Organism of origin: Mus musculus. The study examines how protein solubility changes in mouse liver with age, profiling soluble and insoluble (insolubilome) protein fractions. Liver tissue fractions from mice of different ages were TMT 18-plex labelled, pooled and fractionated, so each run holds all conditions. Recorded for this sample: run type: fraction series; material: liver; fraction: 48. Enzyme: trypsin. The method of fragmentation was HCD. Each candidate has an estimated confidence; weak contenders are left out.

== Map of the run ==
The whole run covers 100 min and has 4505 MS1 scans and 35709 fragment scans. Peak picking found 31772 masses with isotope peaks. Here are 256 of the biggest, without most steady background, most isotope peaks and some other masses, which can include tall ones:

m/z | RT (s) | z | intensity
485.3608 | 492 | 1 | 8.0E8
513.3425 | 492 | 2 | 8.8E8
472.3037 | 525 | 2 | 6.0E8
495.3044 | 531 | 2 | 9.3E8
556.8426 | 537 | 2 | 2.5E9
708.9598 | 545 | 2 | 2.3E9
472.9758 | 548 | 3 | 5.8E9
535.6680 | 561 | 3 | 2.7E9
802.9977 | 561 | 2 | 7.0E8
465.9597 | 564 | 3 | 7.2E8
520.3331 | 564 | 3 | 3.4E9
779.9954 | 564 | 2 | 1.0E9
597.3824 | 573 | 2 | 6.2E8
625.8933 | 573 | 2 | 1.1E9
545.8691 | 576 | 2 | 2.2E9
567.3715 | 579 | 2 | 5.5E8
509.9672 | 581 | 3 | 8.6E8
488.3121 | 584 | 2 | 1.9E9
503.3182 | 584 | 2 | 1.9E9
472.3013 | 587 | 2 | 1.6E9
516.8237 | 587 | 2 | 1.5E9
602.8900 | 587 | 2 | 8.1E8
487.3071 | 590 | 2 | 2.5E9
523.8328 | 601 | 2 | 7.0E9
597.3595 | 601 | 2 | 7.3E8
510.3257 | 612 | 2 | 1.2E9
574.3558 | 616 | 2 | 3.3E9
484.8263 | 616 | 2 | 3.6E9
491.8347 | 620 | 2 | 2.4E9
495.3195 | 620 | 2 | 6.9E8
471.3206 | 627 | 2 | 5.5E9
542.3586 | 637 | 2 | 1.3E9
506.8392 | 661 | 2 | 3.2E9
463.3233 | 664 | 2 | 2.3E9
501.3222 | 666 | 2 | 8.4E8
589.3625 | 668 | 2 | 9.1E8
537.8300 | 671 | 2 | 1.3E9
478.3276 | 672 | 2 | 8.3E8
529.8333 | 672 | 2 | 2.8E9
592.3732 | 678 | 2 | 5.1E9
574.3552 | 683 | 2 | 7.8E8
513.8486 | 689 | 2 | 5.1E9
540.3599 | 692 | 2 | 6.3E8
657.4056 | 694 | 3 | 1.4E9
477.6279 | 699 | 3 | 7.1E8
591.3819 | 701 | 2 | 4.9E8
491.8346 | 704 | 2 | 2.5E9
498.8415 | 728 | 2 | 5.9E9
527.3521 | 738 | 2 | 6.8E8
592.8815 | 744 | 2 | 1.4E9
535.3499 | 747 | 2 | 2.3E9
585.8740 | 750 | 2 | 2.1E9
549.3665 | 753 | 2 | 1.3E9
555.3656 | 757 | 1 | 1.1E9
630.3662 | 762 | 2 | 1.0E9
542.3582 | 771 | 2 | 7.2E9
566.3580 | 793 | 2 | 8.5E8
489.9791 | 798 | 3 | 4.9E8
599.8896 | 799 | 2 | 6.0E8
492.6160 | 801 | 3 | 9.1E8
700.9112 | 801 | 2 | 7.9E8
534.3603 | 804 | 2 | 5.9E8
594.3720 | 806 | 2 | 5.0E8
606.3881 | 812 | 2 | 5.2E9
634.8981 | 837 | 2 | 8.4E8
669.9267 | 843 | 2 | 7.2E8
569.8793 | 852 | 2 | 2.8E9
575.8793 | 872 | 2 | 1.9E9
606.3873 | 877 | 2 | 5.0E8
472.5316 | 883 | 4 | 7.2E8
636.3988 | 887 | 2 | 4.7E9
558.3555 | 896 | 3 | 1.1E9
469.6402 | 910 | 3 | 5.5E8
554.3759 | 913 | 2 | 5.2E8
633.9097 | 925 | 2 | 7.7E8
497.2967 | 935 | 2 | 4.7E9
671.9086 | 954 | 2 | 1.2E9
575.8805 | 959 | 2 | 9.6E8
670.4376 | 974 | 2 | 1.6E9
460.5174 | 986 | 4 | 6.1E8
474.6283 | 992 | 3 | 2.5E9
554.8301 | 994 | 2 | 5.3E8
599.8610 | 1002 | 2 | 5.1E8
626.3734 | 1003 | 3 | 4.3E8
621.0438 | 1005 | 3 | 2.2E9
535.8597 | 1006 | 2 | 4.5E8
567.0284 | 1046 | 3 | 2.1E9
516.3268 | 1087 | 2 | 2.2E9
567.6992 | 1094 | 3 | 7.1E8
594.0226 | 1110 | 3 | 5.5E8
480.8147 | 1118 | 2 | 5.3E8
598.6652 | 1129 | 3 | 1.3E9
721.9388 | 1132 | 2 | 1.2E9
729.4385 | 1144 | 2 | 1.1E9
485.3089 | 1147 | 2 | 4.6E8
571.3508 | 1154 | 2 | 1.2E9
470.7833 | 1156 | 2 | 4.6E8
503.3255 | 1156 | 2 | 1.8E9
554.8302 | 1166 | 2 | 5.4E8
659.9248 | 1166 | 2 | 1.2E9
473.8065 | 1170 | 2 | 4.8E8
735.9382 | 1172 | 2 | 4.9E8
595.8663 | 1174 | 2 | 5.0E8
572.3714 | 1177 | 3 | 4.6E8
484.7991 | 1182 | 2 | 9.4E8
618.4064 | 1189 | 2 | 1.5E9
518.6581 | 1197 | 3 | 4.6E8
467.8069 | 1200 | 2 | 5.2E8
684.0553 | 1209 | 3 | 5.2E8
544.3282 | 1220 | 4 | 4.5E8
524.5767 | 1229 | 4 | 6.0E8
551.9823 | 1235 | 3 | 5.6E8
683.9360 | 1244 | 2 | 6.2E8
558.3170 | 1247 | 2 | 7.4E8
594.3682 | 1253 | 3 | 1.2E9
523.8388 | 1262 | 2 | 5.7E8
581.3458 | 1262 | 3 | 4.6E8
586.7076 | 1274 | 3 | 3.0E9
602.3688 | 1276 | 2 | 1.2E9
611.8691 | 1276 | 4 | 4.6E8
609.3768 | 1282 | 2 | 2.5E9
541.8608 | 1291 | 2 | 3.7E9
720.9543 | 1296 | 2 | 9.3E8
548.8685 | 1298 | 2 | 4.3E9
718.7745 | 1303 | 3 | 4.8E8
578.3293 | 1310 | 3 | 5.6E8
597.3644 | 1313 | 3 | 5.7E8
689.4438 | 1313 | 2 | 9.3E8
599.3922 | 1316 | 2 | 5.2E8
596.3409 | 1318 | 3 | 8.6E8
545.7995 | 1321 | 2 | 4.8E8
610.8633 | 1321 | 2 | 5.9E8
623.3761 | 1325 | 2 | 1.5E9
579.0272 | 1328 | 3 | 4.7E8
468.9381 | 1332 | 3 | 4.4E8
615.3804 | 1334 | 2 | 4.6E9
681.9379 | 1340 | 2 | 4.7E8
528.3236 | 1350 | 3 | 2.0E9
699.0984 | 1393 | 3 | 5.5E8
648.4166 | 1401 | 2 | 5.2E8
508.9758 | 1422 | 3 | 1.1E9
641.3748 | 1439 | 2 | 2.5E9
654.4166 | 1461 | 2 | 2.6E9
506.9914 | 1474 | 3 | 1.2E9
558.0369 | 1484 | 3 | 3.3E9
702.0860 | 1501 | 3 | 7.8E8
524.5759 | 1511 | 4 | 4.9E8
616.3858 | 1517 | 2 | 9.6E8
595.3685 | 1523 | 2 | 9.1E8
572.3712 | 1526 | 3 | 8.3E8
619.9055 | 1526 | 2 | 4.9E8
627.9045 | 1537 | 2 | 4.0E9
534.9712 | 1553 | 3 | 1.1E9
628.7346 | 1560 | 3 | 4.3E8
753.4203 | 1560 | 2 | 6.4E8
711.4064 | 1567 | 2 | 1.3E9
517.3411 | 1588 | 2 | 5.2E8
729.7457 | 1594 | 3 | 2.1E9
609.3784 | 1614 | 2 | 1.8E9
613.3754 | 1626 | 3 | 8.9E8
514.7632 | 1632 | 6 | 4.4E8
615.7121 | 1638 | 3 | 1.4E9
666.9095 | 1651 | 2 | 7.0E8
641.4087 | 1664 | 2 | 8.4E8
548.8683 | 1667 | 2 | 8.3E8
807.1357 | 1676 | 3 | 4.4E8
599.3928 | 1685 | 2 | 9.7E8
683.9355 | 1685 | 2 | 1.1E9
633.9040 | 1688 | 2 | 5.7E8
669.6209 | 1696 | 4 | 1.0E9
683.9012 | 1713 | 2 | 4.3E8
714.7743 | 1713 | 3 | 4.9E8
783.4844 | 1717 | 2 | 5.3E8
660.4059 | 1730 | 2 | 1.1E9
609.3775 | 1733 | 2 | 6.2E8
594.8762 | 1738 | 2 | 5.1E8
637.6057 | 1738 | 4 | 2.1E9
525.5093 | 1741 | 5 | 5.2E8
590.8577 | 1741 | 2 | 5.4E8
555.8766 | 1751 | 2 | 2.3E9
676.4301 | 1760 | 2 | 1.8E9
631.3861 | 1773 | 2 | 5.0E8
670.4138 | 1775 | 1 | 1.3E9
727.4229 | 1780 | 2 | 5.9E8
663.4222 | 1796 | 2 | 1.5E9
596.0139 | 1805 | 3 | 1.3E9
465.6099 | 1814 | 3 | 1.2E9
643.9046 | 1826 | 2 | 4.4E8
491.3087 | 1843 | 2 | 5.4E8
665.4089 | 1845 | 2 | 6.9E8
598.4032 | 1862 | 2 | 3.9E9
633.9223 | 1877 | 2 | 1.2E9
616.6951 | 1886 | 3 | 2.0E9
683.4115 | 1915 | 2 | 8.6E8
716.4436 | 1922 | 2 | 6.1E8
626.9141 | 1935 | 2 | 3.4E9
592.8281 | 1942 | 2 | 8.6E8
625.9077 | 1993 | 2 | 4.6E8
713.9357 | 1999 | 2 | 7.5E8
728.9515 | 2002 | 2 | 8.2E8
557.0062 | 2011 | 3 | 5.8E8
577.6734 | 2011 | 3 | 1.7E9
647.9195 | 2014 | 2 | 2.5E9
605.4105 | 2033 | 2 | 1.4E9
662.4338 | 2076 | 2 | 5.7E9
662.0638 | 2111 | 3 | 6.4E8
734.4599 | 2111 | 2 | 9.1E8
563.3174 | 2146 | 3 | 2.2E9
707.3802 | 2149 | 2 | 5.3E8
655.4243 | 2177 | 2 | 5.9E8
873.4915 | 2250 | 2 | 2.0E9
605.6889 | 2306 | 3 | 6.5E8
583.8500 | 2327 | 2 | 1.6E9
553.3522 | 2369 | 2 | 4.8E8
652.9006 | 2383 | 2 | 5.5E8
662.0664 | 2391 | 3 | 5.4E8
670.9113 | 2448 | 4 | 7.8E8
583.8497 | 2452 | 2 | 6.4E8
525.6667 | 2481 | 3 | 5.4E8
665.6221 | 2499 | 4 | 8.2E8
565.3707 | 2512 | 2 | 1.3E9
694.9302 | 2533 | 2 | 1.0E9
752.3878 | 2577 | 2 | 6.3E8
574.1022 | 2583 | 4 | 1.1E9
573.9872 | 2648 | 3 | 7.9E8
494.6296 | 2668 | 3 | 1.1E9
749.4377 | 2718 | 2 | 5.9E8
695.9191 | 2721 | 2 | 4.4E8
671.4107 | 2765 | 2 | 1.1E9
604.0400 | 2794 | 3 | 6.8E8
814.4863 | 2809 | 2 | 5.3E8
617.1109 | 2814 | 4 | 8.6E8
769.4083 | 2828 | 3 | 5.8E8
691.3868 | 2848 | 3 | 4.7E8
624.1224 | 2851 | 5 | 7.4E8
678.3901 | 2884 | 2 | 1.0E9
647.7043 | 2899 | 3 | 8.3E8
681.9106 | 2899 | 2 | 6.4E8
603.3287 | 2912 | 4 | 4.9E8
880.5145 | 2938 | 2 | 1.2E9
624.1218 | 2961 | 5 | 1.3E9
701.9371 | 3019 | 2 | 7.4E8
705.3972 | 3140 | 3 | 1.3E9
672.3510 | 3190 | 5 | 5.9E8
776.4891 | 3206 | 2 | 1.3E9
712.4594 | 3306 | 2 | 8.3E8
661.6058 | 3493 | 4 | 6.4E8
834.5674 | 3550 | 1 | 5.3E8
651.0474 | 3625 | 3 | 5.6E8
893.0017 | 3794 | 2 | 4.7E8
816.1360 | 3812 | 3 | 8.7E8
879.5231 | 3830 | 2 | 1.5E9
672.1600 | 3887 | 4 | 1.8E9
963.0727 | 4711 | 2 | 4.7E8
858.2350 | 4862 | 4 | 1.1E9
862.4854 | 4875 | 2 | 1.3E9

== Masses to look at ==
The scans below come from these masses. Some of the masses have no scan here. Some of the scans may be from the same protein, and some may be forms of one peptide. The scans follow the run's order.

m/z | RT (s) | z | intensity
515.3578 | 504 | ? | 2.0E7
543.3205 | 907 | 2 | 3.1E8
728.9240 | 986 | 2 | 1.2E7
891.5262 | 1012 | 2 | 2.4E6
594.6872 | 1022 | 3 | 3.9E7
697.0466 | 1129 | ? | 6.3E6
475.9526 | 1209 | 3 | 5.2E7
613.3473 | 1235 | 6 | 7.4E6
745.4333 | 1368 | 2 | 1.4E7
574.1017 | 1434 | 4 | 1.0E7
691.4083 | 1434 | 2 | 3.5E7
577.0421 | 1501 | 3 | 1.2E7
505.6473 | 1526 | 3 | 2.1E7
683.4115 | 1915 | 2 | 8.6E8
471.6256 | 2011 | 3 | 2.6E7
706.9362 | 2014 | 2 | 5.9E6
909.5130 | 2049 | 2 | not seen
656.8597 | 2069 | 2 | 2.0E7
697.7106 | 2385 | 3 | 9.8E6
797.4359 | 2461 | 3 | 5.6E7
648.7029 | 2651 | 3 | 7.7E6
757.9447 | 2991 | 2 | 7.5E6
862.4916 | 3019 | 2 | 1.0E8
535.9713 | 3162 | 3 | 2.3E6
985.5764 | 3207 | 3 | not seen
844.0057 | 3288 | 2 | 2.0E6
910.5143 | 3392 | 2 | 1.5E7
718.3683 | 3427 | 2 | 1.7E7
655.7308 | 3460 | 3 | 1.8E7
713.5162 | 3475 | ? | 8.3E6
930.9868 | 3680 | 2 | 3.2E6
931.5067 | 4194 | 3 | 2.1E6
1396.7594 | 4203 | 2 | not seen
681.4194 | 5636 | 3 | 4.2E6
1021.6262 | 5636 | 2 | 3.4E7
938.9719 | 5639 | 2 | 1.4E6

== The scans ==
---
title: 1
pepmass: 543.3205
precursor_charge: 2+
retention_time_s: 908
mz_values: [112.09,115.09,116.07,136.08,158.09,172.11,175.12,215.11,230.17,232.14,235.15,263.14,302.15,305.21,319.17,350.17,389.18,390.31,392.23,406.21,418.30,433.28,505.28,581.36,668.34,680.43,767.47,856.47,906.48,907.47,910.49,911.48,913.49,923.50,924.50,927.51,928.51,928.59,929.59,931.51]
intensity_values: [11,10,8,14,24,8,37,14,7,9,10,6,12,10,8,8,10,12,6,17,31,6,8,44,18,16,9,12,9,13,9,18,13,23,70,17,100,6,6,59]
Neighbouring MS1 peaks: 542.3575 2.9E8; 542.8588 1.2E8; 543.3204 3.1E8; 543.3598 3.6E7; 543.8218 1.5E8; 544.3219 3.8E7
Sequences that fit:
1) [+304.2071]-LYVSSGR (99%)
Peaks accounted for: 581.36 b2, 175.12 y1, 418.30 b1, 158.09 y1-NH3, 668.34 y6, 406.21 y4, 680.43 b3, 136.08 Y immonium, 215.11 y2-NH3, 302.15 y3-NH3, 390.31 a1, 112.09 R-NH3 immonium, 305.21 tag ion, 389.18 y4-NH3, 232.14 y2, 767.47 b4, 350.17 int YVS, 319.17 y3, 505.28 y5

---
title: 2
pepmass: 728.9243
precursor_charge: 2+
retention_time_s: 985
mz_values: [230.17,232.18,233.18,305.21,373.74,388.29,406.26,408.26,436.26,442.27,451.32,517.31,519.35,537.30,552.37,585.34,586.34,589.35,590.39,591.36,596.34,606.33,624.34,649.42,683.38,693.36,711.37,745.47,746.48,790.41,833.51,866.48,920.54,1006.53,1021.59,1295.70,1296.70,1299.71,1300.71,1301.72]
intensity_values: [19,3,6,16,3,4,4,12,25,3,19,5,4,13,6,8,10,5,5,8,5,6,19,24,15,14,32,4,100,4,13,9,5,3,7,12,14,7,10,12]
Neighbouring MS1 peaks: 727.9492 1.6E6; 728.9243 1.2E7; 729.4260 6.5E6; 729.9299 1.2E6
Sequences that fit:
1) [+304.2071]-MTSSPPTK[+304.2071] (99%)
Peaks accounted for: 746.48 y4, 711.37 b4, 436.26 b1, 649.42 y3, 451.32 y1, 624.34 b3, 305.21 tag ion, 683.38 a4, 693.36 b4-H2O, 537.30 b2, 833.51 y5, 408.26 a1, 1021.59 y7, 552.37 y2, 606.33 b3-H2O, 596.34 a3, 920.54 y6, 790.41 b5-H2O, 373.74 y4^2, 1006.53 b7

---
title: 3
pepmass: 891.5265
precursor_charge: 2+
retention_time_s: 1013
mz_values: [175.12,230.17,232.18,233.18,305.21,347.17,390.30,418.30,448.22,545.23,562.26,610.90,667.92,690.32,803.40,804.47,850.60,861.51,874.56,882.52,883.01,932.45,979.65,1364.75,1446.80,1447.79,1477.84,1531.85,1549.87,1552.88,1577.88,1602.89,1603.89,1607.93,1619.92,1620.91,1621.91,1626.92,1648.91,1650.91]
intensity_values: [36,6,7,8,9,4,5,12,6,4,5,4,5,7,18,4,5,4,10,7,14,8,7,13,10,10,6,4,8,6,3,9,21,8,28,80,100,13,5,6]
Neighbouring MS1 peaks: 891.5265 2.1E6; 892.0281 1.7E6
Sequences that fit:
1) [+304.2071]-IK[+304.2071]EIQNTGDR (99%)
Peaks accounted for: 175.12 y1, 803.40 y7, 883.01 prec-NH3^2, 1364.75 y9, 418.30 b1, 305.21 tag ion, 1607.93 b9, 932.45 y8, 882.52 prec-H2O^2, 979.65 b3, 690.32 y6, 448.22 y4, 390.30 a1, 562.26 y5, 850.60 b2, 667.92 b6^2, 545.23 y5-NH3, 610.90 b5^2, 347.17 y3, 804.47 b9^2

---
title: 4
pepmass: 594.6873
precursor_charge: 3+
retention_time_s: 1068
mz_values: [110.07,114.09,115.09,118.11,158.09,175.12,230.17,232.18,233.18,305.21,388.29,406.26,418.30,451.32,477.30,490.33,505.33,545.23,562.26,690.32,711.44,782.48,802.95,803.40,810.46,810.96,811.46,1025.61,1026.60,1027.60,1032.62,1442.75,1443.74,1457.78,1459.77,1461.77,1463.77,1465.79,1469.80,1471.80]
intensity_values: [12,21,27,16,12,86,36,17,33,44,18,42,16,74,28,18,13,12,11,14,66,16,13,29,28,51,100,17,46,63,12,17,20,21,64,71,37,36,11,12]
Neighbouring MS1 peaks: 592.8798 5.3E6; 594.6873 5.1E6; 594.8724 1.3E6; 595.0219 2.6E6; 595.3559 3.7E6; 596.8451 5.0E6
Same neutral mass as scan 3, in a different charge state. The peaks in common include scan 3's b1, y1, y5, y6 and y7.
Sequences that fit:
1) [+304.2071]-IK[+304.2071]EIQNTGDR (99%)
Peaks accounted for: 175.12 y1, 305.21 tag ion, 803.40 y7, 490.33 b3^2, 418.30 b1, 690.32 y6, 158.09 y1-NH3, 545.23 y5-NH3, 562.26 y5

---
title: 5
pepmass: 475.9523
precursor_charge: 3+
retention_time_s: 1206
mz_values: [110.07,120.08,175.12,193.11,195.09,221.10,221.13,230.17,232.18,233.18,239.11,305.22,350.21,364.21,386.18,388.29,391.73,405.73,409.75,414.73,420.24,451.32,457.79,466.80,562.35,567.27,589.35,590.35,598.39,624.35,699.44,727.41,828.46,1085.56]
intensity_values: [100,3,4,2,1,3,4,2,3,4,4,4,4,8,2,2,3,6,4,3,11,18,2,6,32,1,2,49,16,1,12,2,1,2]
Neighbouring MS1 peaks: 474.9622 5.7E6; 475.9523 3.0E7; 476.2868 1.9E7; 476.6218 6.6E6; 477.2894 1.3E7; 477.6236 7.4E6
Sequences that fit:
1) [+304.2071]-DGLHTFK[+304.2071] (99%)
Peaks accounted for: 110.07 H immonium, 590.35 b3, 562.35 a3, 451.32 y1, 598.39 y2, 699.44 y3, 420.24 b1, 364.21 b4^2, 405.73 b5-H2O^2, 239.11 int HT, 305.22 tag ion, 409.75 y4-H2O^2, 120.08 F immonium, 221.10 int HT-H2O, 414.73 b5^2, 727.41 b4, 386.18 int HTF, 828.46 b5

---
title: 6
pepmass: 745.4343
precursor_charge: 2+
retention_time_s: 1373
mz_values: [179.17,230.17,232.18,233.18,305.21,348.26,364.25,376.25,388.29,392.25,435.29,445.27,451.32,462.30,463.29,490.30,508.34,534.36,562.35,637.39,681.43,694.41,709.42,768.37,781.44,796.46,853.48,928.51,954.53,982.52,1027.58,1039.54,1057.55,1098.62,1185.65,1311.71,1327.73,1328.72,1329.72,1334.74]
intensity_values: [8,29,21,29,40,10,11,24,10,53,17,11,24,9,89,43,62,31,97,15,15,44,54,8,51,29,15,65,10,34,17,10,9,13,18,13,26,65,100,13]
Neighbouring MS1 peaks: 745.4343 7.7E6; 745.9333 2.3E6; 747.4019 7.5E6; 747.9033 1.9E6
Sequences that fit:
1) [+304.2071]-SAVFSGEGK[+304.2071] (99%)
Peaks accounted for: 562.35 b3, 463.29 b2, 928.51 y6, 508.34 y2, 709.42 b4, 392.25 b1, 781.44 y5, 694.41 y4, 305.21 tag ion, 982.52 b7, 534.36 a3, 796.46 b5, 451.32 y1, 1027.58 y7, 435.29 a2, 853.48 b6, 681.43 a4, 637.39 y3, 1098.62 y8, 445.27 b2-H2O, 364.25 a1, 1039.54 b8, 954.53 a7

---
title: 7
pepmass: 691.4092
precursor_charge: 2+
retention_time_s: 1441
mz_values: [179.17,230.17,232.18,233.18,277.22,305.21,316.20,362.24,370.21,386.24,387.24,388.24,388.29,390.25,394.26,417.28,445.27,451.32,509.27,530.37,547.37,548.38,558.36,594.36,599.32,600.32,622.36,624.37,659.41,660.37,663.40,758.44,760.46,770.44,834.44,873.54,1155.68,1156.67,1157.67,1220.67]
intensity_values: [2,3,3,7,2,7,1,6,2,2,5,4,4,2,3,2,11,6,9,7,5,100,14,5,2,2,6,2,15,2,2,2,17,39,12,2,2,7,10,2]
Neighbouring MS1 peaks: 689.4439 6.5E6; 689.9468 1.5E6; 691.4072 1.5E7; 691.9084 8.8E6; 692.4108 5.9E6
Sequences that fit:
1) [+304.2071]-GM[+15.9949]LPDPK[+304.2071] (99%)
Peaks accounted for: 548.38 y2, 770.44 b5-CH4SO, 760.46 y4, 659.41 prec-CH4SO^2, 558.36 b3-CH4SO, 834.44 b5, 445.27 b2-CH4SO, 509.27 b2, 305.21 tag ion, 530.37 y2-H2O, 451.32 y1, 362.24 b1, 622.36 b3, 594.36 a3, 873.54 y5, 663.40 y3

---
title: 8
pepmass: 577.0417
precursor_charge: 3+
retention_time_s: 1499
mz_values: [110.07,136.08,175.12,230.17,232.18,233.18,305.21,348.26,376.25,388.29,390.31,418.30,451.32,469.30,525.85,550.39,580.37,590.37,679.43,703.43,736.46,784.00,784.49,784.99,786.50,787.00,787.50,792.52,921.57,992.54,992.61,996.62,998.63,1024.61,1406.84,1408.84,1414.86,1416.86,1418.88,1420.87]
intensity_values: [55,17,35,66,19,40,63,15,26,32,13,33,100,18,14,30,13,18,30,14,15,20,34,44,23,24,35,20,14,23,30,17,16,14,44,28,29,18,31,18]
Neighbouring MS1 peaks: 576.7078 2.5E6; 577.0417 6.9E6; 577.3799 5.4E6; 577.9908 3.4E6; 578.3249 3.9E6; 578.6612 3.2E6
Sequences that fit:
1) [+304.2071]-AK[+304.2071]EIEVK[+304.2071] (99%)
Peaks accounted for: 451.32 y1, 305.21 tag ion, 679.43 y3, 550.39 y2, 376.25 b1, 792.52 y4, 469.30 b3^2, 590.37 b5^2, 348.26 a1, 525.85 b4^2, 921.57 y5

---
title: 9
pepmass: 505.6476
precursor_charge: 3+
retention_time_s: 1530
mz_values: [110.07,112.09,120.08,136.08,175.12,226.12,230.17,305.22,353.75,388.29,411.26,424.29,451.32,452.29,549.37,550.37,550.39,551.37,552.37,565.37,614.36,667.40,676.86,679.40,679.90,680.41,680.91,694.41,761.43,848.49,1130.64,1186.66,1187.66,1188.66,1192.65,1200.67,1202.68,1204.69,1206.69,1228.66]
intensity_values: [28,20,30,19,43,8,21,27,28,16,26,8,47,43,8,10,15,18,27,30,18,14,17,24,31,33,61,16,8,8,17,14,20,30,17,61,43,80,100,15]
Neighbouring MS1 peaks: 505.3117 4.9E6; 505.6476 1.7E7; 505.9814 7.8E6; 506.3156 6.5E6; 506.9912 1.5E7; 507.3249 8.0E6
Sequences that fit:
1) [+304.2071]-FIEDRVK[+304.2071] (99%)
Peaks accounted for: 451.32 y1, 452.29 b1, 565.37 b2, 120.08 F immonium, 353.75 y3^2, 305.22 tag ion, 411.26 y4^2, 112.09 R-NH3 immonium, 694.41 b3, 550.39 y2, 424.29 a1

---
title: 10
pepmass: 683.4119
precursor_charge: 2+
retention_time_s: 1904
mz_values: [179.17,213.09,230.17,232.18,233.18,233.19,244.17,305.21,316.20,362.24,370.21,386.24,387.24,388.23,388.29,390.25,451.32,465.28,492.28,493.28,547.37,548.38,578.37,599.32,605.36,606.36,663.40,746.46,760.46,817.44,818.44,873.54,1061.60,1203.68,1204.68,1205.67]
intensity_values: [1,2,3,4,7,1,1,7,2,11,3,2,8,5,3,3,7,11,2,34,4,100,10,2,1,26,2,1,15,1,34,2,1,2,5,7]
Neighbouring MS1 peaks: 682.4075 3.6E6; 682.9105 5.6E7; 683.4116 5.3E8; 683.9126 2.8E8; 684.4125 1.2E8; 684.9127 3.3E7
Against scan 7, this peptide measures about 15.99 Da lighter. The peaks in common include that scan's b1, y1, y2, y3, y4 and y5. Shifted by that mass: that scan's b2 to 493.28, b3 to 606.36, b5 to 818.44.
Sequences that fit:
1) [+304.2071]-GMLPDPK[+304.2071] (99%)
Peaks accounted for: 548.38 y2, 493.28 b2, 818.44 b5, 606.36 b3, 760.46 y4, 362.24 b1, 465.28 a2, 578.37 a3, 305.21 tag ion, 451.32 y1, 873.54 y5, 663.40 y3, 213.09 int PD

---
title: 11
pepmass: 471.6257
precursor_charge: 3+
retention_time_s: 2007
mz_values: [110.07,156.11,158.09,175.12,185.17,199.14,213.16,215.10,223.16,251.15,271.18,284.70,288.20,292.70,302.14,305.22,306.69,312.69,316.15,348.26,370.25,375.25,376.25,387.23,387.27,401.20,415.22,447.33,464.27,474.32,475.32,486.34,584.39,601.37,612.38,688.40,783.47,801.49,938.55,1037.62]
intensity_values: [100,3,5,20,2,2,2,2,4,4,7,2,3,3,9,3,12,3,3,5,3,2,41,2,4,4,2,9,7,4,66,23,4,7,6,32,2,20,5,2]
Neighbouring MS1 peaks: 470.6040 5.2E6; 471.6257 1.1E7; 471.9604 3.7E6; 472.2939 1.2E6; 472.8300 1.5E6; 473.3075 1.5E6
Sequences that fit:
1) [+304.2071]-AVHLSDVVLR (99%)
Peaks accounted for: 110.07 H immonium, 475.32 b2, 376.25 b1, 688.40 y6, 486.34 y4, 175.12 y1, 801.49 y7, 306.69 b3^2, 447.33 a2, 302.14 int SDV, 464.27 b6^2, 601.37 y5, 271.18 y2-NH3, 612.38 b3, 938.55 y8, 348.26 a1, 158.09 y1-NH3, 401.20 int SDVV, 251.15 int HL, 387.27 y3, 223.16 int HL-CO, 584.39 a3, 370.25 y3-NH3, 288.20 y2, 305.22 tag ion, 316.15 int LSD, 415.22 int LSDV, 783.47 y7-H2O, 213.16 int VL, 1037.62 y9, 185.17 int VL-CO, 215.10 int DV, 199.14 int VV

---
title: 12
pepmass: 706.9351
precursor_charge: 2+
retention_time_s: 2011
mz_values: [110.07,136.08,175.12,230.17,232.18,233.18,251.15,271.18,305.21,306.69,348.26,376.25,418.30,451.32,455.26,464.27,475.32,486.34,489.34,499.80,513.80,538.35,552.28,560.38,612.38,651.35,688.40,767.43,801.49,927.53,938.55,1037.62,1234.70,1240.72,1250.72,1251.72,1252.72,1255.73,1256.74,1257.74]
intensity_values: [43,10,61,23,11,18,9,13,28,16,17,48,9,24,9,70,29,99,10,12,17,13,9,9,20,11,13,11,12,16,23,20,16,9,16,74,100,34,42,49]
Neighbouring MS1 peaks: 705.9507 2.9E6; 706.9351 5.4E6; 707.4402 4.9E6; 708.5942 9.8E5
The same neutral mass as scan 11, at another charge and at about the same time. Recurring here: scan 11's b3, b6^2, y1, y4, y6, y7, y8 and y9.
Sequences that fit:
1) [+304.2071]-AVHLSDVVLR (99%)
Peaks accounted for: 486.34 y4, 464.27 b6^2, 175.12 y1, 376.25 b1, 110.07 H immonium, 475.32 b2, 305.21 tag ion, 938.55 y8, 612.38 b3, 1037.62 y9, 513.80 b7^2, 348.26 a1, 927.53 b6, 271.18 y2-NH3, 688.40 y6, 801.49 y7, 455.26 b6-H2O^2, 251.15 int HL

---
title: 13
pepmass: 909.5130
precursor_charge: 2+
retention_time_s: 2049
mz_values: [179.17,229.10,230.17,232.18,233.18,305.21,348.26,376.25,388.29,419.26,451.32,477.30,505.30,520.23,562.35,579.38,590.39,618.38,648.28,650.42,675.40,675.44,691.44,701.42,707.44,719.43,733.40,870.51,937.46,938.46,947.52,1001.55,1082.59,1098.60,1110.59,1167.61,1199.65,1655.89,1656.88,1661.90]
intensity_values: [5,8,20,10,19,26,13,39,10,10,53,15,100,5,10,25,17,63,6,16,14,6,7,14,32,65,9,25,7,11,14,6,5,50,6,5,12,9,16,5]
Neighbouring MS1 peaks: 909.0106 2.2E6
Sequences that fit:
1) [+304.2071]-AEITPMYGAQK[+304.2071] picked at isotope +1 (90%)
Peaks accounted for: 505.30 b2, 719.43 b4, 618.38 b3, 451.32 y1, 1098.60 y7, 376.25 b1, 707.44 y4, 305.21 tag ion, 870.51 y5, 579.38 y2, 590.39 a3, 650.42 y3, 477.30 a2, 701.42 b4-H2O, 947.52 b6, 348.26 a1, 1199.65 y8, 562.35 y2-NH3, 229.10 int PM, 691.44 a4, 1110.59 b7, 1001.55 y6, 648.28 int PMYGAQ, 1167.61 b8, 1082.59 a7, 520.23 int PMYGA

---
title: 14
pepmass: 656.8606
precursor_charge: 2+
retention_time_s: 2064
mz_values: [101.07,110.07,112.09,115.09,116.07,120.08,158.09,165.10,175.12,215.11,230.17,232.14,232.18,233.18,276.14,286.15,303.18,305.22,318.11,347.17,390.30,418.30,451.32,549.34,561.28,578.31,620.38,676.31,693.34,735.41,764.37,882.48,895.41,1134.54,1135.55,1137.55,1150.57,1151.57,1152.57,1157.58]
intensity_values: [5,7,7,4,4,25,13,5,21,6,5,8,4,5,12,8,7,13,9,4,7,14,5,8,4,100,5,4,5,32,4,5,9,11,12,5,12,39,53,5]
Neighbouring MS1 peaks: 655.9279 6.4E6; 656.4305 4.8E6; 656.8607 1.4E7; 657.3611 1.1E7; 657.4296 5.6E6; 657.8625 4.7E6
Sequences that fit:
1) [+304.2071]-LMADFQAGR (99%)
Peaks accounted for: 578.31 y5, 735.41 b4, 120.08 F immonium, 175.12 y1, 418.30 b1, 158.09 y1-NH3, 305.22 tag ion, 276.14 int FQ, 318.11 int MAD, 895.41 y8, 549.34 b2, 286.15 y3-NH3, 232.14 y2, 303.18 y3, 112.09 R-NH3 immonium, 390.30 a1, 215.11 y2-NH3, 101.07 Q immonium, 693.34 y6, 882.48 b5, 620.38 b3, 561.28 y5-NH3, 676.31 y6-NH3, 764.37 y7, 347.17 y6^2

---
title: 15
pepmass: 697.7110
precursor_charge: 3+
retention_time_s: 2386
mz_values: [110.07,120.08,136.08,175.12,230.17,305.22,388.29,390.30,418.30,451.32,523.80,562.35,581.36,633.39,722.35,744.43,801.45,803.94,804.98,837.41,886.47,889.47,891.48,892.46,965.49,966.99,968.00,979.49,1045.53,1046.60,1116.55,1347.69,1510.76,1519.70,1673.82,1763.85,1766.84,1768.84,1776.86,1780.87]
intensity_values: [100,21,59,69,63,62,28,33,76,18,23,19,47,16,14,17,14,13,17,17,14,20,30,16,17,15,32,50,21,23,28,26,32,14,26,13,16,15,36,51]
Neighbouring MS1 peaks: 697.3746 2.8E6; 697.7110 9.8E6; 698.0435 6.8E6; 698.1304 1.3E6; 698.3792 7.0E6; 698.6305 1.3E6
Sequences that fit:
1) [+304.2071]-LYYGEDEK[+304.2071]YFR (99%)
Peaks accounted for: 418.30 b1, 175.12 y1, 305.22 tag ion, 136.08 Y immonium, 581.36 b2, 390.30 a1, 1510.76 y9, 1347.69 y8, 1673.82 y10, 523.80 y5^2, 1046.60 y5, 120.08 F immonium, 1045.53 b6, 562.35 int EK[+304.2071], 744.43 b3, 837.41 y10^2, 801.45 b4, 803.94 b8^2

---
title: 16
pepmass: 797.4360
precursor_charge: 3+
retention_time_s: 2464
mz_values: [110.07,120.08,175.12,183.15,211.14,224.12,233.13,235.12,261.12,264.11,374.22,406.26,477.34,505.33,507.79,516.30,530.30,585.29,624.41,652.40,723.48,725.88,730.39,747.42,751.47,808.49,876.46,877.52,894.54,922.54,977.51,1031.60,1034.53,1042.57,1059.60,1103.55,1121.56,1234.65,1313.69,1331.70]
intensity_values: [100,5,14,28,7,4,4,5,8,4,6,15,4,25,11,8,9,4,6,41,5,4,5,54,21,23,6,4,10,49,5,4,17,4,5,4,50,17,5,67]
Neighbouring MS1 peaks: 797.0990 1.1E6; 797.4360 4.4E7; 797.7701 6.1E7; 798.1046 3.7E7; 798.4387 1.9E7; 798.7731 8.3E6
Sequences that fit:
1) [+304.2071]-TVFVGNHPISGTEPYIAQR (99%)
Peaks accounted for: 110.07 H immonium, 1331.70 y12, 747.42 y6, 1121.56 y10, 922.54 b6, 652.40 b3, 183.15 int PI-CO, 505.33 b2, 808.49 b5, 751.47 b4, 1034.53 y9, 1234.65 y11, 406.26 b1, 175.12 y1, 894.54 a6, 530.30 b7^2, 261.12 int PY, 211.14 int PI, 624.41 a3, 374.22 y3, 876.46 y7, 235.12 int HP, 977.51 y8, 730.39 y6-NH3, 1313.69 y12-H2O, 120.08 F immonium, 1059.60 b7, 723.48 a4, 725.88 y13-H2O^2, 1103.55 y10-H2O, 233.13 int PY-CO, 1031.60 a7, 585.29 int PISGTE, 477.34 a2, 1042.57 b7-NH3

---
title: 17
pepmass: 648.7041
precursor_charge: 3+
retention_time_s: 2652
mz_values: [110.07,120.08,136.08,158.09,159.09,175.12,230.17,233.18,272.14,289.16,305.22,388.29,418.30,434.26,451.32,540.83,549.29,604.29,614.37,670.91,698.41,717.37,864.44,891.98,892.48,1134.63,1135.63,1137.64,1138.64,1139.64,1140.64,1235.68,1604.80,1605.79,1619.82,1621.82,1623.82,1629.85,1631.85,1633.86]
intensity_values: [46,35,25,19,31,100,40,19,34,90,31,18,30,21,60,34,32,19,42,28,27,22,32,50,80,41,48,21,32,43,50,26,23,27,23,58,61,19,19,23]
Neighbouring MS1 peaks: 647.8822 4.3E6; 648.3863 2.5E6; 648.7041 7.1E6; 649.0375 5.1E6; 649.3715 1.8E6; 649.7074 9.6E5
Sequences that fit:
1) [+304.2071]-EDK[+304.2071]VFLWENR (99%)
Peaks accounted for: 175.12 y1, 289.16 y2, 614.37 b5^2, 120.08 F immonium, 540.83 b4^2, 272.14 y2-NH3, 549.29 b2, 864.44 y6, 305.22 tag ion, 159.09 W immonium, 670.91 b6^2, 698.41 y8^2, 717.37 y5, 434.26 b1, 604.29 y4, 158.09 y1-NH3

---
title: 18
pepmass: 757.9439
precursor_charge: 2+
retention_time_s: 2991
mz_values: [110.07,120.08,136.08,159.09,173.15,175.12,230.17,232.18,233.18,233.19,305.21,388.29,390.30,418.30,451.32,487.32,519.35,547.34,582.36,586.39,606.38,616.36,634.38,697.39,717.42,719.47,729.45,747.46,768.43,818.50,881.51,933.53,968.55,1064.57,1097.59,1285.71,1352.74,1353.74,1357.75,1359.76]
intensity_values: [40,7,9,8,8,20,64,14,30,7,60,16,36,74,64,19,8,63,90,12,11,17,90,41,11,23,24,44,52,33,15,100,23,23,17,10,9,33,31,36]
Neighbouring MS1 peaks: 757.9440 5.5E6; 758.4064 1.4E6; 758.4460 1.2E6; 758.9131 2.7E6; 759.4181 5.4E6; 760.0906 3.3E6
Sequences that fit:
1) [+304.2071]-LESIADMK[+304.2071] (99%)
Peaks accounted for: 933.53 b6, 582.36 y2, 634.38 b3, 418.30 b1, 451.32 y1, 547.34 b2, 305.21 tag ion, 768.43 y4, 747.46 b4, 697.39 y3, 390.30 a1, 818.50 b5, 729.45 b4-H2O, 719.47 a4, 968.55 y6, 1064.57 b7, 1097.59 y7, 616.36 b3-H2O, 881.51 y5, 606.38 a3, 519.35 a2

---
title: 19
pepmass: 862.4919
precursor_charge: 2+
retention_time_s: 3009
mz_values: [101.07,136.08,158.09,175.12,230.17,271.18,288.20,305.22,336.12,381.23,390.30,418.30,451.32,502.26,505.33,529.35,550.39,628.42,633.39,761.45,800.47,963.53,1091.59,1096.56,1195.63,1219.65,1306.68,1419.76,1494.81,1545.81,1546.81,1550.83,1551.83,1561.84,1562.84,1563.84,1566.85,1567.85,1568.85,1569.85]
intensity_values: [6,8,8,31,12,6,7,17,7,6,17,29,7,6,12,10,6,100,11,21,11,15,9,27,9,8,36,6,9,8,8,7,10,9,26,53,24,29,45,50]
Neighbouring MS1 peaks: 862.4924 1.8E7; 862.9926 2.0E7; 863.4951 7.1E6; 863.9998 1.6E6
Sequences that fit:
1) [+304.2071]-LSQQYGDVLQIR (99%)
Peaks accounted for: 628.42 y5, 1306.68 y11, 175.12 y1, 418.30 b1, 1096.56 b7, 761.45 b4, 305.22 tag ion, 390.30 a1, 963.53 y8, 505.33 b2, 633.39 b3, 800.47 y7, 529.35 y4, 1195.63 b8, 1091.59 y9, 1219.65 y10, 158.09 y1-NH3, 136.08 Y immonium, 336.12 int YGD, 288.20 y2, 271.18 y2-NH3, 101.07 Q immonium

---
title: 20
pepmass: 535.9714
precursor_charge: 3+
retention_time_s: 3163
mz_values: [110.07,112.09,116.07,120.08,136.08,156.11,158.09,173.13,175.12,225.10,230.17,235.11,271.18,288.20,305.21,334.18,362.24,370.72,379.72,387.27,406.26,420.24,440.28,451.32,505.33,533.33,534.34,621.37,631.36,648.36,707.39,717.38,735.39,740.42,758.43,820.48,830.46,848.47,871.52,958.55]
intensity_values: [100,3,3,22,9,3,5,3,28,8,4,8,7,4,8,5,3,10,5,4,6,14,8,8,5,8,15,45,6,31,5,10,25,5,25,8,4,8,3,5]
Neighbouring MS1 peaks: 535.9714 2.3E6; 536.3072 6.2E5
Sequences that fit:
1) [+304.2071]-DLDSLHSFVLR (99%)
Peaks accounted for: 110.07 H immonium, 621.37 y5, 648.36 b3, 175.12 y1, 735.39 b4, 758.43 y6, 120.08 F immonium, 534.34 y4, 420.24 b1, 717.38 b4-H2O, 370.72 y6-H2O^2, 225.10 int HS, 305.21 tag ion, 848.47 b5, 820.48 a5, 235.11 int SF, 533.33 b2, 271.18 y2-NH3, 334.18 int SFV, 707.39 b10-H2O^2, 740.42 y6-H2O, 158.09 y1-NH3, 379.72 y6^2, 958.55 y8, 505.33 a2, 387.27 y3, 830.46 b5-H2O, 288.20 y2, 112.09 R-NH3 immonium, 871.52 y7

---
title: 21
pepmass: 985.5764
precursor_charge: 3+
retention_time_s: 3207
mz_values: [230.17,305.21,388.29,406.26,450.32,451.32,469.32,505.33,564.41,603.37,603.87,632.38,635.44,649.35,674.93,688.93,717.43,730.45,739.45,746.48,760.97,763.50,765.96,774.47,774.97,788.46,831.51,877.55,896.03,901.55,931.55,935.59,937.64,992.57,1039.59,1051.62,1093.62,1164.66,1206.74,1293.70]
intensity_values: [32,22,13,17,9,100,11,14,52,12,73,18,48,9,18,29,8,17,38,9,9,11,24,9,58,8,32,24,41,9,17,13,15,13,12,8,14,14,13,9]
Sequences that fit:
1) [+304.2071]-TVK[+304.2071]GPDGLTALEATDNQAIK[+304.2071] (99%)
Peaks accounted for: 451.32 y1, 603.87 b6^2, 774.97 b10^2, 564.41 y2, 635.44 y3, 896.03 b12^2, 739.45 b9^2, 831.51 b11^2, 688.93 b8^2, 765.96 b10-H2O^2, 877.55 y5, 305.21 tag ion, 632.38 b7^2, 931.55 b13^2, 406.26 b1, 730.45 b9-H2O^2, 937.64 b3, 1164.66 y8, 505.33 b2, 1093.62 y7, 992.57 y6, 1206.74 b6, 1039.59 b15^2, 469.32 b3^2, 763.50 y4, 1293.70 y9, 746.48 y4-NH3

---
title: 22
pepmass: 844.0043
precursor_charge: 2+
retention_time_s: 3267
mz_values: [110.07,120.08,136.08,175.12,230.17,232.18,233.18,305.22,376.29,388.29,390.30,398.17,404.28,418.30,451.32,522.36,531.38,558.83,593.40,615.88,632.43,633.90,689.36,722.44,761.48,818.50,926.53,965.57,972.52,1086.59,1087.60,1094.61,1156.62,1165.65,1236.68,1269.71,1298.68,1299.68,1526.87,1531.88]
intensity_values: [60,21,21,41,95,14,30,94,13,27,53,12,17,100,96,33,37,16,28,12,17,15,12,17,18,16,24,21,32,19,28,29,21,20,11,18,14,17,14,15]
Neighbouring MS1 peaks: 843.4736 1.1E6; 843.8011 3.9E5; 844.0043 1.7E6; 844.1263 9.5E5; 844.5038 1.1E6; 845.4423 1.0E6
Sequences that fit:
1) [+304.2071]-IITEGFEAAK[+304.2071] (99%)
Peaks accounted for: 418.30 b1, 451.32 y1, 305.22 tag ion, 390.30 a1, 531.38 b2, 522.36 y2, 1094.61 b7, 593.40 y3, 926.53 y6, 965.57 b6, 1156.62 y8, 120.08 F immonium, 1165.65 b8, 761.48 b4, 1269.71 y9, 632.43 b3, 722.44 y4, 818.50 b5, 1236.68 b9

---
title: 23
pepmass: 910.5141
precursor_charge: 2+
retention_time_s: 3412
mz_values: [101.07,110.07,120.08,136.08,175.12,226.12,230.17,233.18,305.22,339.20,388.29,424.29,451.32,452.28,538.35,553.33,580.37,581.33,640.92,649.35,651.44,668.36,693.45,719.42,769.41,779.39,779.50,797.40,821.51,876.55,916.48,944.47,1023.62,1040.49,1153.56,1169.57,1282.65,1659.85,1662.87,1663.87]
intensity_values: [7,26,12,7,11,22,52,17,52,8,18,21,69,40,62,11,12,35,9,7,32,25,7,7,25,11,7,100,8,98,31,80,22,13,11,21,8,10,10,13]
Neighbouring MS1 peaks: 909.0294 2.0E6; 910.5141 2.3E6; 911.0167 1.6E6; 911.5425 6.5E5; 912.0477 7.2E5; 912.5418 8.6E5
Sequences that fit:
1) [+304.2071]-FESEFPQISK[+304.2071] (99%)
Peaks accounted for: 797.40 b4, 876.55 y5, 944.47 b5, 451.32 y1, 538.35 y2, 305.22 tag ion, 452.28 b1, 581.33 b2, 651.44 y3, 916.48 a5, 668.36 b3, 769.41 a4, 1023.62 y6, 226.12 int PQ, 424.29 a1, 120.08 F immonium, 779.39 b4-H2O, 553.33 a2, 339.20 int PQI, 101.07 Q immonium, 779.50 y4

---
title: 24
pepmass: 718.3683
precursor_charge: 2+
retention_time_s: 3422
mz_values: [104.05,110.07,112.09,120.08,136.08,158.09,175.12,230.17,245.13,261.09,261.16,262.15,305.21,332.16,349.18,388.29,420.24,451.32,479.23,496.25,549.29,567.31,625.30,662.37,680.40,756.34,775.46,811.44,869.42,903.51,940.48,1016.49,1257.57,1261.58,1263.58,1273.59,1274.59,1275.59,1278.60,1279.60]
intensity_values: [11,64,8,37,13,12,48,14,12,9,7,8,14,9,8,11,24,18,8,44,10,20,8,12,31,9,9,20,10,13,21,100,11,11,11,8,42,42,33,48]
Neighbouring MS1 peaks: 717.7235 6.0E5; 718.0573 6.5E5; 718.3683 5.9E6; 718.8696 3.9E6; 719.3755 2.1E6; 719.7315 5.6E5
Sequences that fit:
1) [+304.2071]-DFLMEFSSR (99%)
Peaks accounted for: 1016.49 y8, 175.12 y1, 496.25 y4, 120.08 F immonium, 680.40 b3, 420.24 b1, 940.48 b5, 567.31 b2, 811.44 b4, 305.21 tag ion, 158.09 y1-NH3, 245.13 y2-NH3, 104.05 M immonium, 869.42 y7, 756.34 y6, 332.16 y3-NH3, 261.09 int ME, 349.18 y3, 112.09 R-NH3 immonium, 262.15 y2, 625.30 y5, 479.23 y4-NH3, 261.16 int FL

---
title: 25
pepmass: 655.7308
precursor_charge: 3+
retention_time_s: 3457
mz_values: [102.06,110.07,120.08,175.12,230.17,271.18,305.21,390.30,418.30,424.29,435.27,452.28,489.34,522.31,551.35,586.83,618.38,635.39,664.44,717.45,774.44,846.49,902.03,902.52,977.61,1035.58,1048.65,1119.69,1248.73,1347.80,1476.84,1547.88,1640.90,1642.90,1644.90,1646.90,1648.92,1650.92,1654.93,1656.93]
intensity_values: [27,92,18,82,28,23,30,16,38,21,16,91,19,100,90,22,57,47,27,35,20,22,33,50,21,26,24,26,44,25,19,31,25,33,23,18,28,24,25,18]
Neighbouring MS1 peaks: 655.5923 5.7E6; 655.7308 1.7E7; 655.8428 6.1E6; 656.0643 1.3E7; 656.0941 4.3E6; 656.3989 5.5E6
Sequences that fit:
1) [+304.2071]-LAEVEAALEK[+304.2071]QR (99%)
Peaks accounted for: 175.12 y1, 618.38 b3, 1248.73 y8, 418.30 b1, 717.45 b4, 1547.88 y11, 305.21 tag ion, 102.06 E immonium, 1119.69 y7, 1347.80 y9, 1048.65 y6, 846.49 b5, 977.61 y5, 774.44 y11^2, 1476.84 y10, 489.34 b2, 390.30 a1

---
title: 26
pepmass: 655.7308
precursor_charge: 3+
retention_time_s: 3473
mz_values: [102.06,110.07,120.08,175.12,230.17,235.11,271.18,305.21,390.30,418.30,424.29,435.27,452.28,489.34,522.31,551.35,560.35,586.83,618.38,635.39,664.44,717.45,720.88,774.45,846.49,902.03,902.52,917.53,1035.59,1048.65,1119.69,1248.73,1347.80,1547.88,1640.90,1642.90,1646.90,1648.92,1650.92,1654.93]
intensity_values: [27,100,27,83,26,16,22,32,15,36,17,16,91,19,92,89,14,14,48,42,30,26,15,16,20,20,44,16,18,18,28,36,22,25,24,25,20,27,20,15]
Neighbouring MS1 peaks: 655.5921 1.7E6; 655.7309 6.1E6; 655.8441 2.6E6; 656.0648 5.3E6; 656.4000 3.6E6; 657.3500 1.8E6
Same precursor as scan 25 and at about the same time. Shared peaks include that scan's b5, y1, y6, y7, y8, y9, y11 and y11^2.
Sequences that fit:
1) [+304.2071]-LAEVEAALEK[+304.2071]QR (99%)
Peaks accounted for: 175.12 y1, 618.38 b3, 418.30 b1, 1248.73 y8, 305.21 tag ion, 1119.69 y7, 102.06 E immonium, 717.45 b4, 1547.88 y11, 1347.80 y9, 846.49 b5, 489.34 b2, 1048.65 y6, 917.53 b6, 774.45 y11^2, 390.30 a1, 560.35 y7^2

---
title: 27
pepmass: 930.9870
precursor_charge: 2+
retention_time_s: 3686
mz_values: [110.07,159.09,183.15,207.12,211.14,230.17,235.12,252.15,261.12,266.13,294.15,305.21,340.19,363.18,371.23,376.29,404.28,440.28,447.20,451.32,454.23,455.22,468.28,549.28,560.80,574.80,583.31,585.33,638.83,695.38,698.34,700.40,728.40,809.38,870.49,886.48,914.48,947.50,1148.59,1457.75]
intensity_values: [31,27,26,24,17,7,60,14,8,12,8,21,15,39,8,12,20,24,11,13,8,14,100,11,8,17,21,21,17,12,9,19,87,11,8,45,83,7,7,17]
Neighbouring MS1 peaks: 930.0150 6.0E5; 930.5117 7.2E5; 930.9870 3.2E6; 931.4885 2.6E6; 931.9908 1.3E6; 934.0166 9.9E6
Sequences that fit:
1) [+304.2071]-YPYWPHQPIENL (90%)
Peaks accounted for: 468.28 b1, 728.40 b3, 914.48 b4, 235.12 int PH, 886.48 a4, 363.18 int PHQ, 110.07 H immonium, 159.09 W immonium, 183.15 int PI-CO, 207.12 int PH-CO, 440.28 a1, 305.21 tag ion, 585.33 y5, 700.40 a3, 638.83 b7^2, 211.14 int PI, 574.80 b6^2, 340.19 int PIE, 266.13 int HQ, 695.38 y6-H2O, 809.38 int PYWPHQ, 447.20 int PYW, 454.23 int PIEN, 261.12 int PY, 1148.59 b6, 947.50 y8

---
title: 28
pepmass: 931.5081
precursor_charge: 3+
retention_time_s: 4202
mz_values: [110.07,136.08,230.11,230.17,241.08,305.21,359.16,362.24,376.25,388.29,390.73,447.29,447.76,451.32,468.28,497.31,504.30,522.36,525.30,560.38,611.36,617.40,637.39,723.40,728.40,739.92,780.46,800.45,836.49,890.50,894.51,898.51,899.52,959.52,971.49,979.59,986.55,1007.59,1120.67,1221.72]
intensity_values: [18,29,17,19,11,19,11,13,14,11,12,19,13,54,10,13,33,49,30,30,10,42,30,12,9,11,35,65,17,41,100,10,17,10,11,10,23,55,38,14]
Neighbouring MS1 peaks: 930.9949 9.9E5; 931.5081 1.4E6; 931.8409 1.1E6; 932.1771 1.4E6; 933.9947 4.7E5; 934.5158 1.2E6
Sequences that fit:
1) [+304.2071]-AALGYNILTQEEAQSVYDAK[+304.2071] (99%)
Peaks accounted for: 894.51 b6, 800.45 y4, 1007.59 b7, 451.32 y1, 522.36 y2, 617.40 b4, 1120.67 b8, 780.46 b5, 560.38 b3, 637.39 y3, 136.08 Y immonium, 986.55 y6, 447.29 b2, 305.21 tag ion, 899.52 y5, 230.11 int TQ, 376.25 b1, 1221.72 b9, 359.16 int TQE, 979.59 a7

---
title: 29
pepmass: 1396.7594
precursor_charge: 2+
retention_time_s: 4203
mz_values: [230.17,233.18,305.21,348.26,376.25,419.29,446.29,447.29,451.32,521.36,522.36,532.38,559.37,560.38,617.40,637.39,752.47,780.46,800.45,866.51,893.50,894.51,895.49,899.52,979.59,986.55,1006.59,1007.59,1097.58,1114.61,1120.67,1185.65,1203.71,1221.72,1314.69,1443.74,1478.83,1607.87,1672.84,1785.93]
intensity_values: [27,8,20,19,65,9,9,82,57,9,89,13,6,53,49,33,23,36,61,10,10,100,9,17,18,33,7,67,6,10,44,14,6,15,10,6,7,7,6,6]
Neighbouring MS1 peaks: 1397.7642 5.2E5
The same neutral mass as scan 28, at another charge and at about the same time. The peaks in common include that scan's b8, b9, y1, y2, y3, y4, y5 and y6.
Sequences that fit:
1) [+304.2071]-AALGYNILTQEEAQSVYDAK[+304.2071] (99%)
Peaks accounted for: 894.51 b6, 522.36 y2, 447.29 b2, 1007.59 b7, 376.25 b1, 800.45 y4, 451.32 y1, 560.38 b3, 617.40 b4, 1120.67 b8, 780.46 b5, 637.39 y3, 986.55 y6, 752.47 a5, 305.21 tag ion, 348.26 a1, 979.59 a7, 899.52 y5, 1221.72 b9, 1185.65 y8, 532.38 a3, 1314.69 y9, 866.51 a6, 1114.61 y7, 419.29 a2, 1478.83 b11, 1607.87 b12, 1203.71 b9-H2O, 1672.84 y12, 1097.58 y7-NH3, 1443.74 y10, 1785.93 y13

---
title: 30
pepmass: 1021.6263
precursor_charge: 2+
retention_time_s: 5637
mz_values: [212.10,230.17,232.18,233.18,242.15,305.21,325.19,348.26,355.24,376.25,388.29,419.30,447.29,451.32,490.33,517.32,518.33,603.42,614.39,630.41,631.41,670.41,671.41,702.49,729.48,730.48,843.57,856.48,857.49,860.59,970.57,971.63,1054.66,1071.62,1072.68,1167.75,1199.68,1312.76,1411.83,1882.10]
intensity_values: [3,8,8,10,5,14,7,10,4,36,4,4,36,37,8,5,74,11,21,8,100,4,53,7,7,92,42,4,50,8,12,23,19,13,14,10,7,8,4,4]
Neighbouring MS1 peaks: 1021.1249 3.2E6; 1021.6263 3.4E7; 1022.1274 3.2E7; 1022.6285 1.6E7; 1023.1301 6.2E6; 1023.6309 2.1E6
Sequences that fit:
1) [+304.2071]-AAALVLQTIWGYK[+304.2071] (99%)
Peaks accounted for: 631.41 b4, 730.48 b5, 518.33 b3, 671.41 y3, 857.49 y4, 843.57 b6, 451.32 y1, 447.29 b2, 376.25 b1, 971.63 b7, 614.39 y2, 1054.66 b8-H2O, 1072.68 b8, 305.21 tag ion, 1071.62 y6, 970.57 y5, 603.42 a4, 348.26 a1, 1167.75 b9-H2O, 1312.76 y8, 490.33 a3, 1199.68 y7, 702.49 a5, 242.15 int LQ, 419.30 a2, 355.24 int AALV, 1411.83 y9

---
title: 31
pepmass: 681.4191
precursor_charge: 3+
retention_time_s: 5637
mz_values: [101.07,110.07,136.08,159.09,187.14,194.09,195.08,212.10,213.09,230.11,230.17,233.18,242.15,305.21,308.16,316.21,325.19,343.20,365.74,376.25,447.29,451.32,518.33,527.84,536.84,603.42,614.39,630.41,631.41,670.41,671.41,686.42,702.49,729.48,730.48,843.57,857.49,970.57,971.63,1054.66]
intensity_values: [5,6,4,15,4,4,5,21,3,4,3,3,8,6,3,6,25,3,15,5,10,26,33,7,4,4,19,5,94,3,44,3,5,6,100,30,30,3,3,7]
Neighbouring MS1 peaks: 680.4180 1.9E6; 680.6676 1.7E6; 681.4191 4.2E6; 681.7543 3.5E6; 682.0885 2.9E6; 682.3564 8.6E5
The same neutral mass as scan 30, in a different charge state and at about the same time. The peaks in common include that scan's b5, b6, b7, y1, y2, y3, y4 and y5.
Sequences that fit:
1) [+304.2071]-AAALVLQTIWGYK[+304.2071] (99%)
Peaks accounted for: 730.48 b5, 631.41 b4, 671.41 y3, 518.33 b3, 857.49 y4, 843.57 b6, 451.32 y1, 325.19 int LQT-H2O, 212.10 int QT-H2O, 614.39 y2, 159.09 W immonium, 447.29 b2, 242.15 int LQ, 1054.66 b8-H2O, 305.21 tag ion, 376.25 b1, 101.07 Q immonium, 702.49 a5, 603.42 a4, 136.08 Y immonium, 230.11 int QT, 971.63 b7, 343.20 int LQT, 970.57 y5

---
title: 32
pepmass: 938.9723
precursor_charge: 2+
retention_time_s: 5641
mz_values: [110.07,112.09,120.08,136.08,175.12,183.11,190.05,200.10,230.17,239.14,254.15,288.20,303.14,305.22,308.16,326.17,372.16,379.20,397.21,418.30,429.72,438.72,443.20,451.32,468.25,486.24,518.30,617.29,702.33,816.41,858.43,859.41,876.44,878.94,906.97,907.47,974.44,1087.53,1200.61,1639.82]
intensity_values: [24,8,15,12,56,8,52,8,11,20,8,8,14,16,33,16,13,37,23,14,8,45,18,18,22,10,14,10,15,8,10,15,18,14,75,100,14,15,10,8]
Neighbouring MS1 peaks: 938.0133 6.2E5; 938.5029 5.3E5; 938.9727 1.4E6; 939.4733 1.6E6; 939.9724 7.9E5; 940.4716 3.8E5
Sequences that fit:
1) [+42.0106]-M[+15.9949]ISAAQLLDELMGRDR (90%)
Peaks accounted for: 907.47 prec-CH4SO^2 isotope, 906.97 prec-CH4SO^2, 175.12 y1, 190.05 b1, 397.21 b4-CH4SO, 468.25 b5-CH4SO, 239.14 b2-CH4SO, 876.44 y7, 443.20 b4-H2O, 326.17 b3-CH4SO, 859.41 y7-NH3, 1087.53 y9-NH3, 303.14 b2, 974.44 y8-NH3, 372.16 b3-H2O, 1200.61 y10-NH3, 486.24 y4-NH3, 617.29 y5-NH3, 858.43 y7-H2O, 112.09 R-NH3 immonium

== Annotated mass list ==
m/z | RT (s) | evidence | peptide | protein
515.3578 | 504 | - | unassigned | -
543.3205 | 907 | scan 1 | [+304.2071]-LYVSSGR | Hpx
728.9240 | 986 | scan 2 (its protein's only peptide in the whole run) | [+304.2071]-MTSSPPTK[+304.2071] | Grsf1 (rests on one peptide)
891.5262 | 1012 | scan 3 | [+304.2071]-IK[+304.2071]EIQNTGDR | Plec
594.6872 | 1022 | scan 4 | [+304.2071]-IK[+304.2071]EIQNTGDR | Plec
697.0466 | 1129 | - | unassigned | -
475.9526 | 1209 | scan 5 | [+304.2071]-DGLHTFK[+304.2071] | Plekha6
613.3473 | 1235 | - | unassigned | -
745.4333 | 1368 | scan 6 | [+304.2071]-SAVFSGEGK[+304.2071] | Plekha6
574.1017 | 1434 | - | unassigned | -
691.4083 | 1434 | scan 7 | [+304.2071]-GM[+15.9949]LPDPK[+304.2071] | Slc25a4 (or a close relative)
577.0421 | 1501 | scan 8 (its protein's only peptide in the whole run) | [+304.2071]-AK[+304.2071]EIEVK[+304.2071] | Vps53 (rests on one peptide)
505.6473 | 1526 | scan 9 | [+304.2071]-FIEDRVK[+304.2071] | Cct6a
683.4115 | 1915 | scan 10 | [+304.2071]-GMLPDPK[+304.2071] | Slc25a4 (or a close relative)
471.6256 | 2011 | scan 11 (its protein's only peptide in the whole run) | [+304.2071]-AVHLSDVVLR | Pex11b (rests on one peptide)
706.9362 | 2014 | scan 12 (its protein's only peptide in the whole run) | [+304.2071]-AVHLSDVVLR | Pex11b (rests on one peptide)
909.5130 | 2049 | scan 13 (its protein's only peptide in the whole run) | [+304.2071]-AEITPMYGAQK[+304.2071] picked at isotope +1 | Ghitm (rests on one peptide)
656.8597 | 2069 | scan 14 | [+304.2071]-LMADFQAGR | Plec
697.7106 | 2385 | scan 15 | [+304.2071]-LYYGEDEK[+304.2071]YFR | C8a
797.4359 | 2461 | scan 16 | [+304.2071]-TVFVGNHPISGTEPYIAQR | Atp11c
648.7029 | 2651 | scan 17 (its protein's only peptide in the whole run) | [+304.2071]-EDK[+304.2071]VFLWENR | Pik3c2a (rests on one peptide)
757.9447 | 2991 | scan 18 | [+304.2071]-LESIADMK[+304.2071] | Vps45
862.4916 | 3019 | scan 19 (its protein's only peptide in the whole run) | [+304.2071]-LSQQYGDVLQIR | Cyp1a2 (or a close relative) (rests on one peptide)
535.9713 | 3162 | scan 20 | [+304.2071]-DLDSLHSFVLR | Txndc5
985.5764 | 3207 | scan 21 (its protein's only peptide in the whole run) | [+304.2071]-TVK[+304.2071]GPDGLTALEATDNQAIK[+304.2071] | Mtpn (rests on one peptide)
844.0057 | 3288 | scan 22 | [+304.2071]-IITEGFEAAK[+304.2071] | Cct6a
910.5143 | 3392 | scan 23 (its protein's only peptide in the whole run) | [+304.2071]-FESEFPQISK[+304.2071] | Hrg (rests on one peptide)
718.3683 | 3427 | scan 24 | [+304.2071]-DFLMEFSSR | C4b (or a close relative)
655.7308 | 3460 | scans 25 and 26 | [+304.2071]-LAEVEAALEK[+304.2071]QR | Plec
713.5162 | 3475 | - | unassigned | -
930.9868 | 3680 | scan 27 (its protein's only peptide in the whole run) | [+304.2071]-YPYWPHQPIENL | Atp5pd (rests on one peptide)
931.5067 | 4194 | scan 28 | [+304.2071]-AALGYNILTQEEAQSVYDAK[+304.2071] | C8a
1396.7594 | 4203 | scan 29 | [+304.2071]-AALGYNILTQEEAQSVYDAK[+304.2071] | C8a
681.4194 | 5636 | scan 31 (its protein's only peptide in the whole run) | [+304.2071]-AAALVLQTIWGYK[+304.2071] | Ctnnd1 (rests on one peptide)
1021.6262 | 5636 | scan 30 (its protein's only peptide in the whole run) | [+304.2071]-AAALVLQTIWGYK[+304.2071] | Ctnnd1 (rests on one peptide)
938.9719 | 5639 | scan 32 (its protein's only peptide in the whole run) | [+42.0106]-M[+15.9949]ISAAQLLDELMGRDR | Luc7l3 (rests on one peptide)

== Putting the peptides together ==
- Scans 3, 4, 14, 25 and 26: 3 peptides of Plectin (Plec, Q9QXS1). These scans cover residues 817-826, 1507-1518 and 3748-3756 of its 4691 residues.
- Scans 5 and 6: 2 peptides of Pleckstrin homology domain-containing family A member 6 (Plekha6, Q7TQG1). These scans cover residues 592-598 and 933-941 of its 1173 residues.
- Scans 9 and 22: 2 peptides of T-complex protein 1 subunit zeta (Cct6a, P80317). These scans cover residues 118-127 and 266-272 of its 531 residues.
- Scans 15, 28 and 29: 2 peptides of Complement component C8 alpha chain (C8a, Q8K182). These scans cover residues 152-171 and 197-207 of its 587 residues.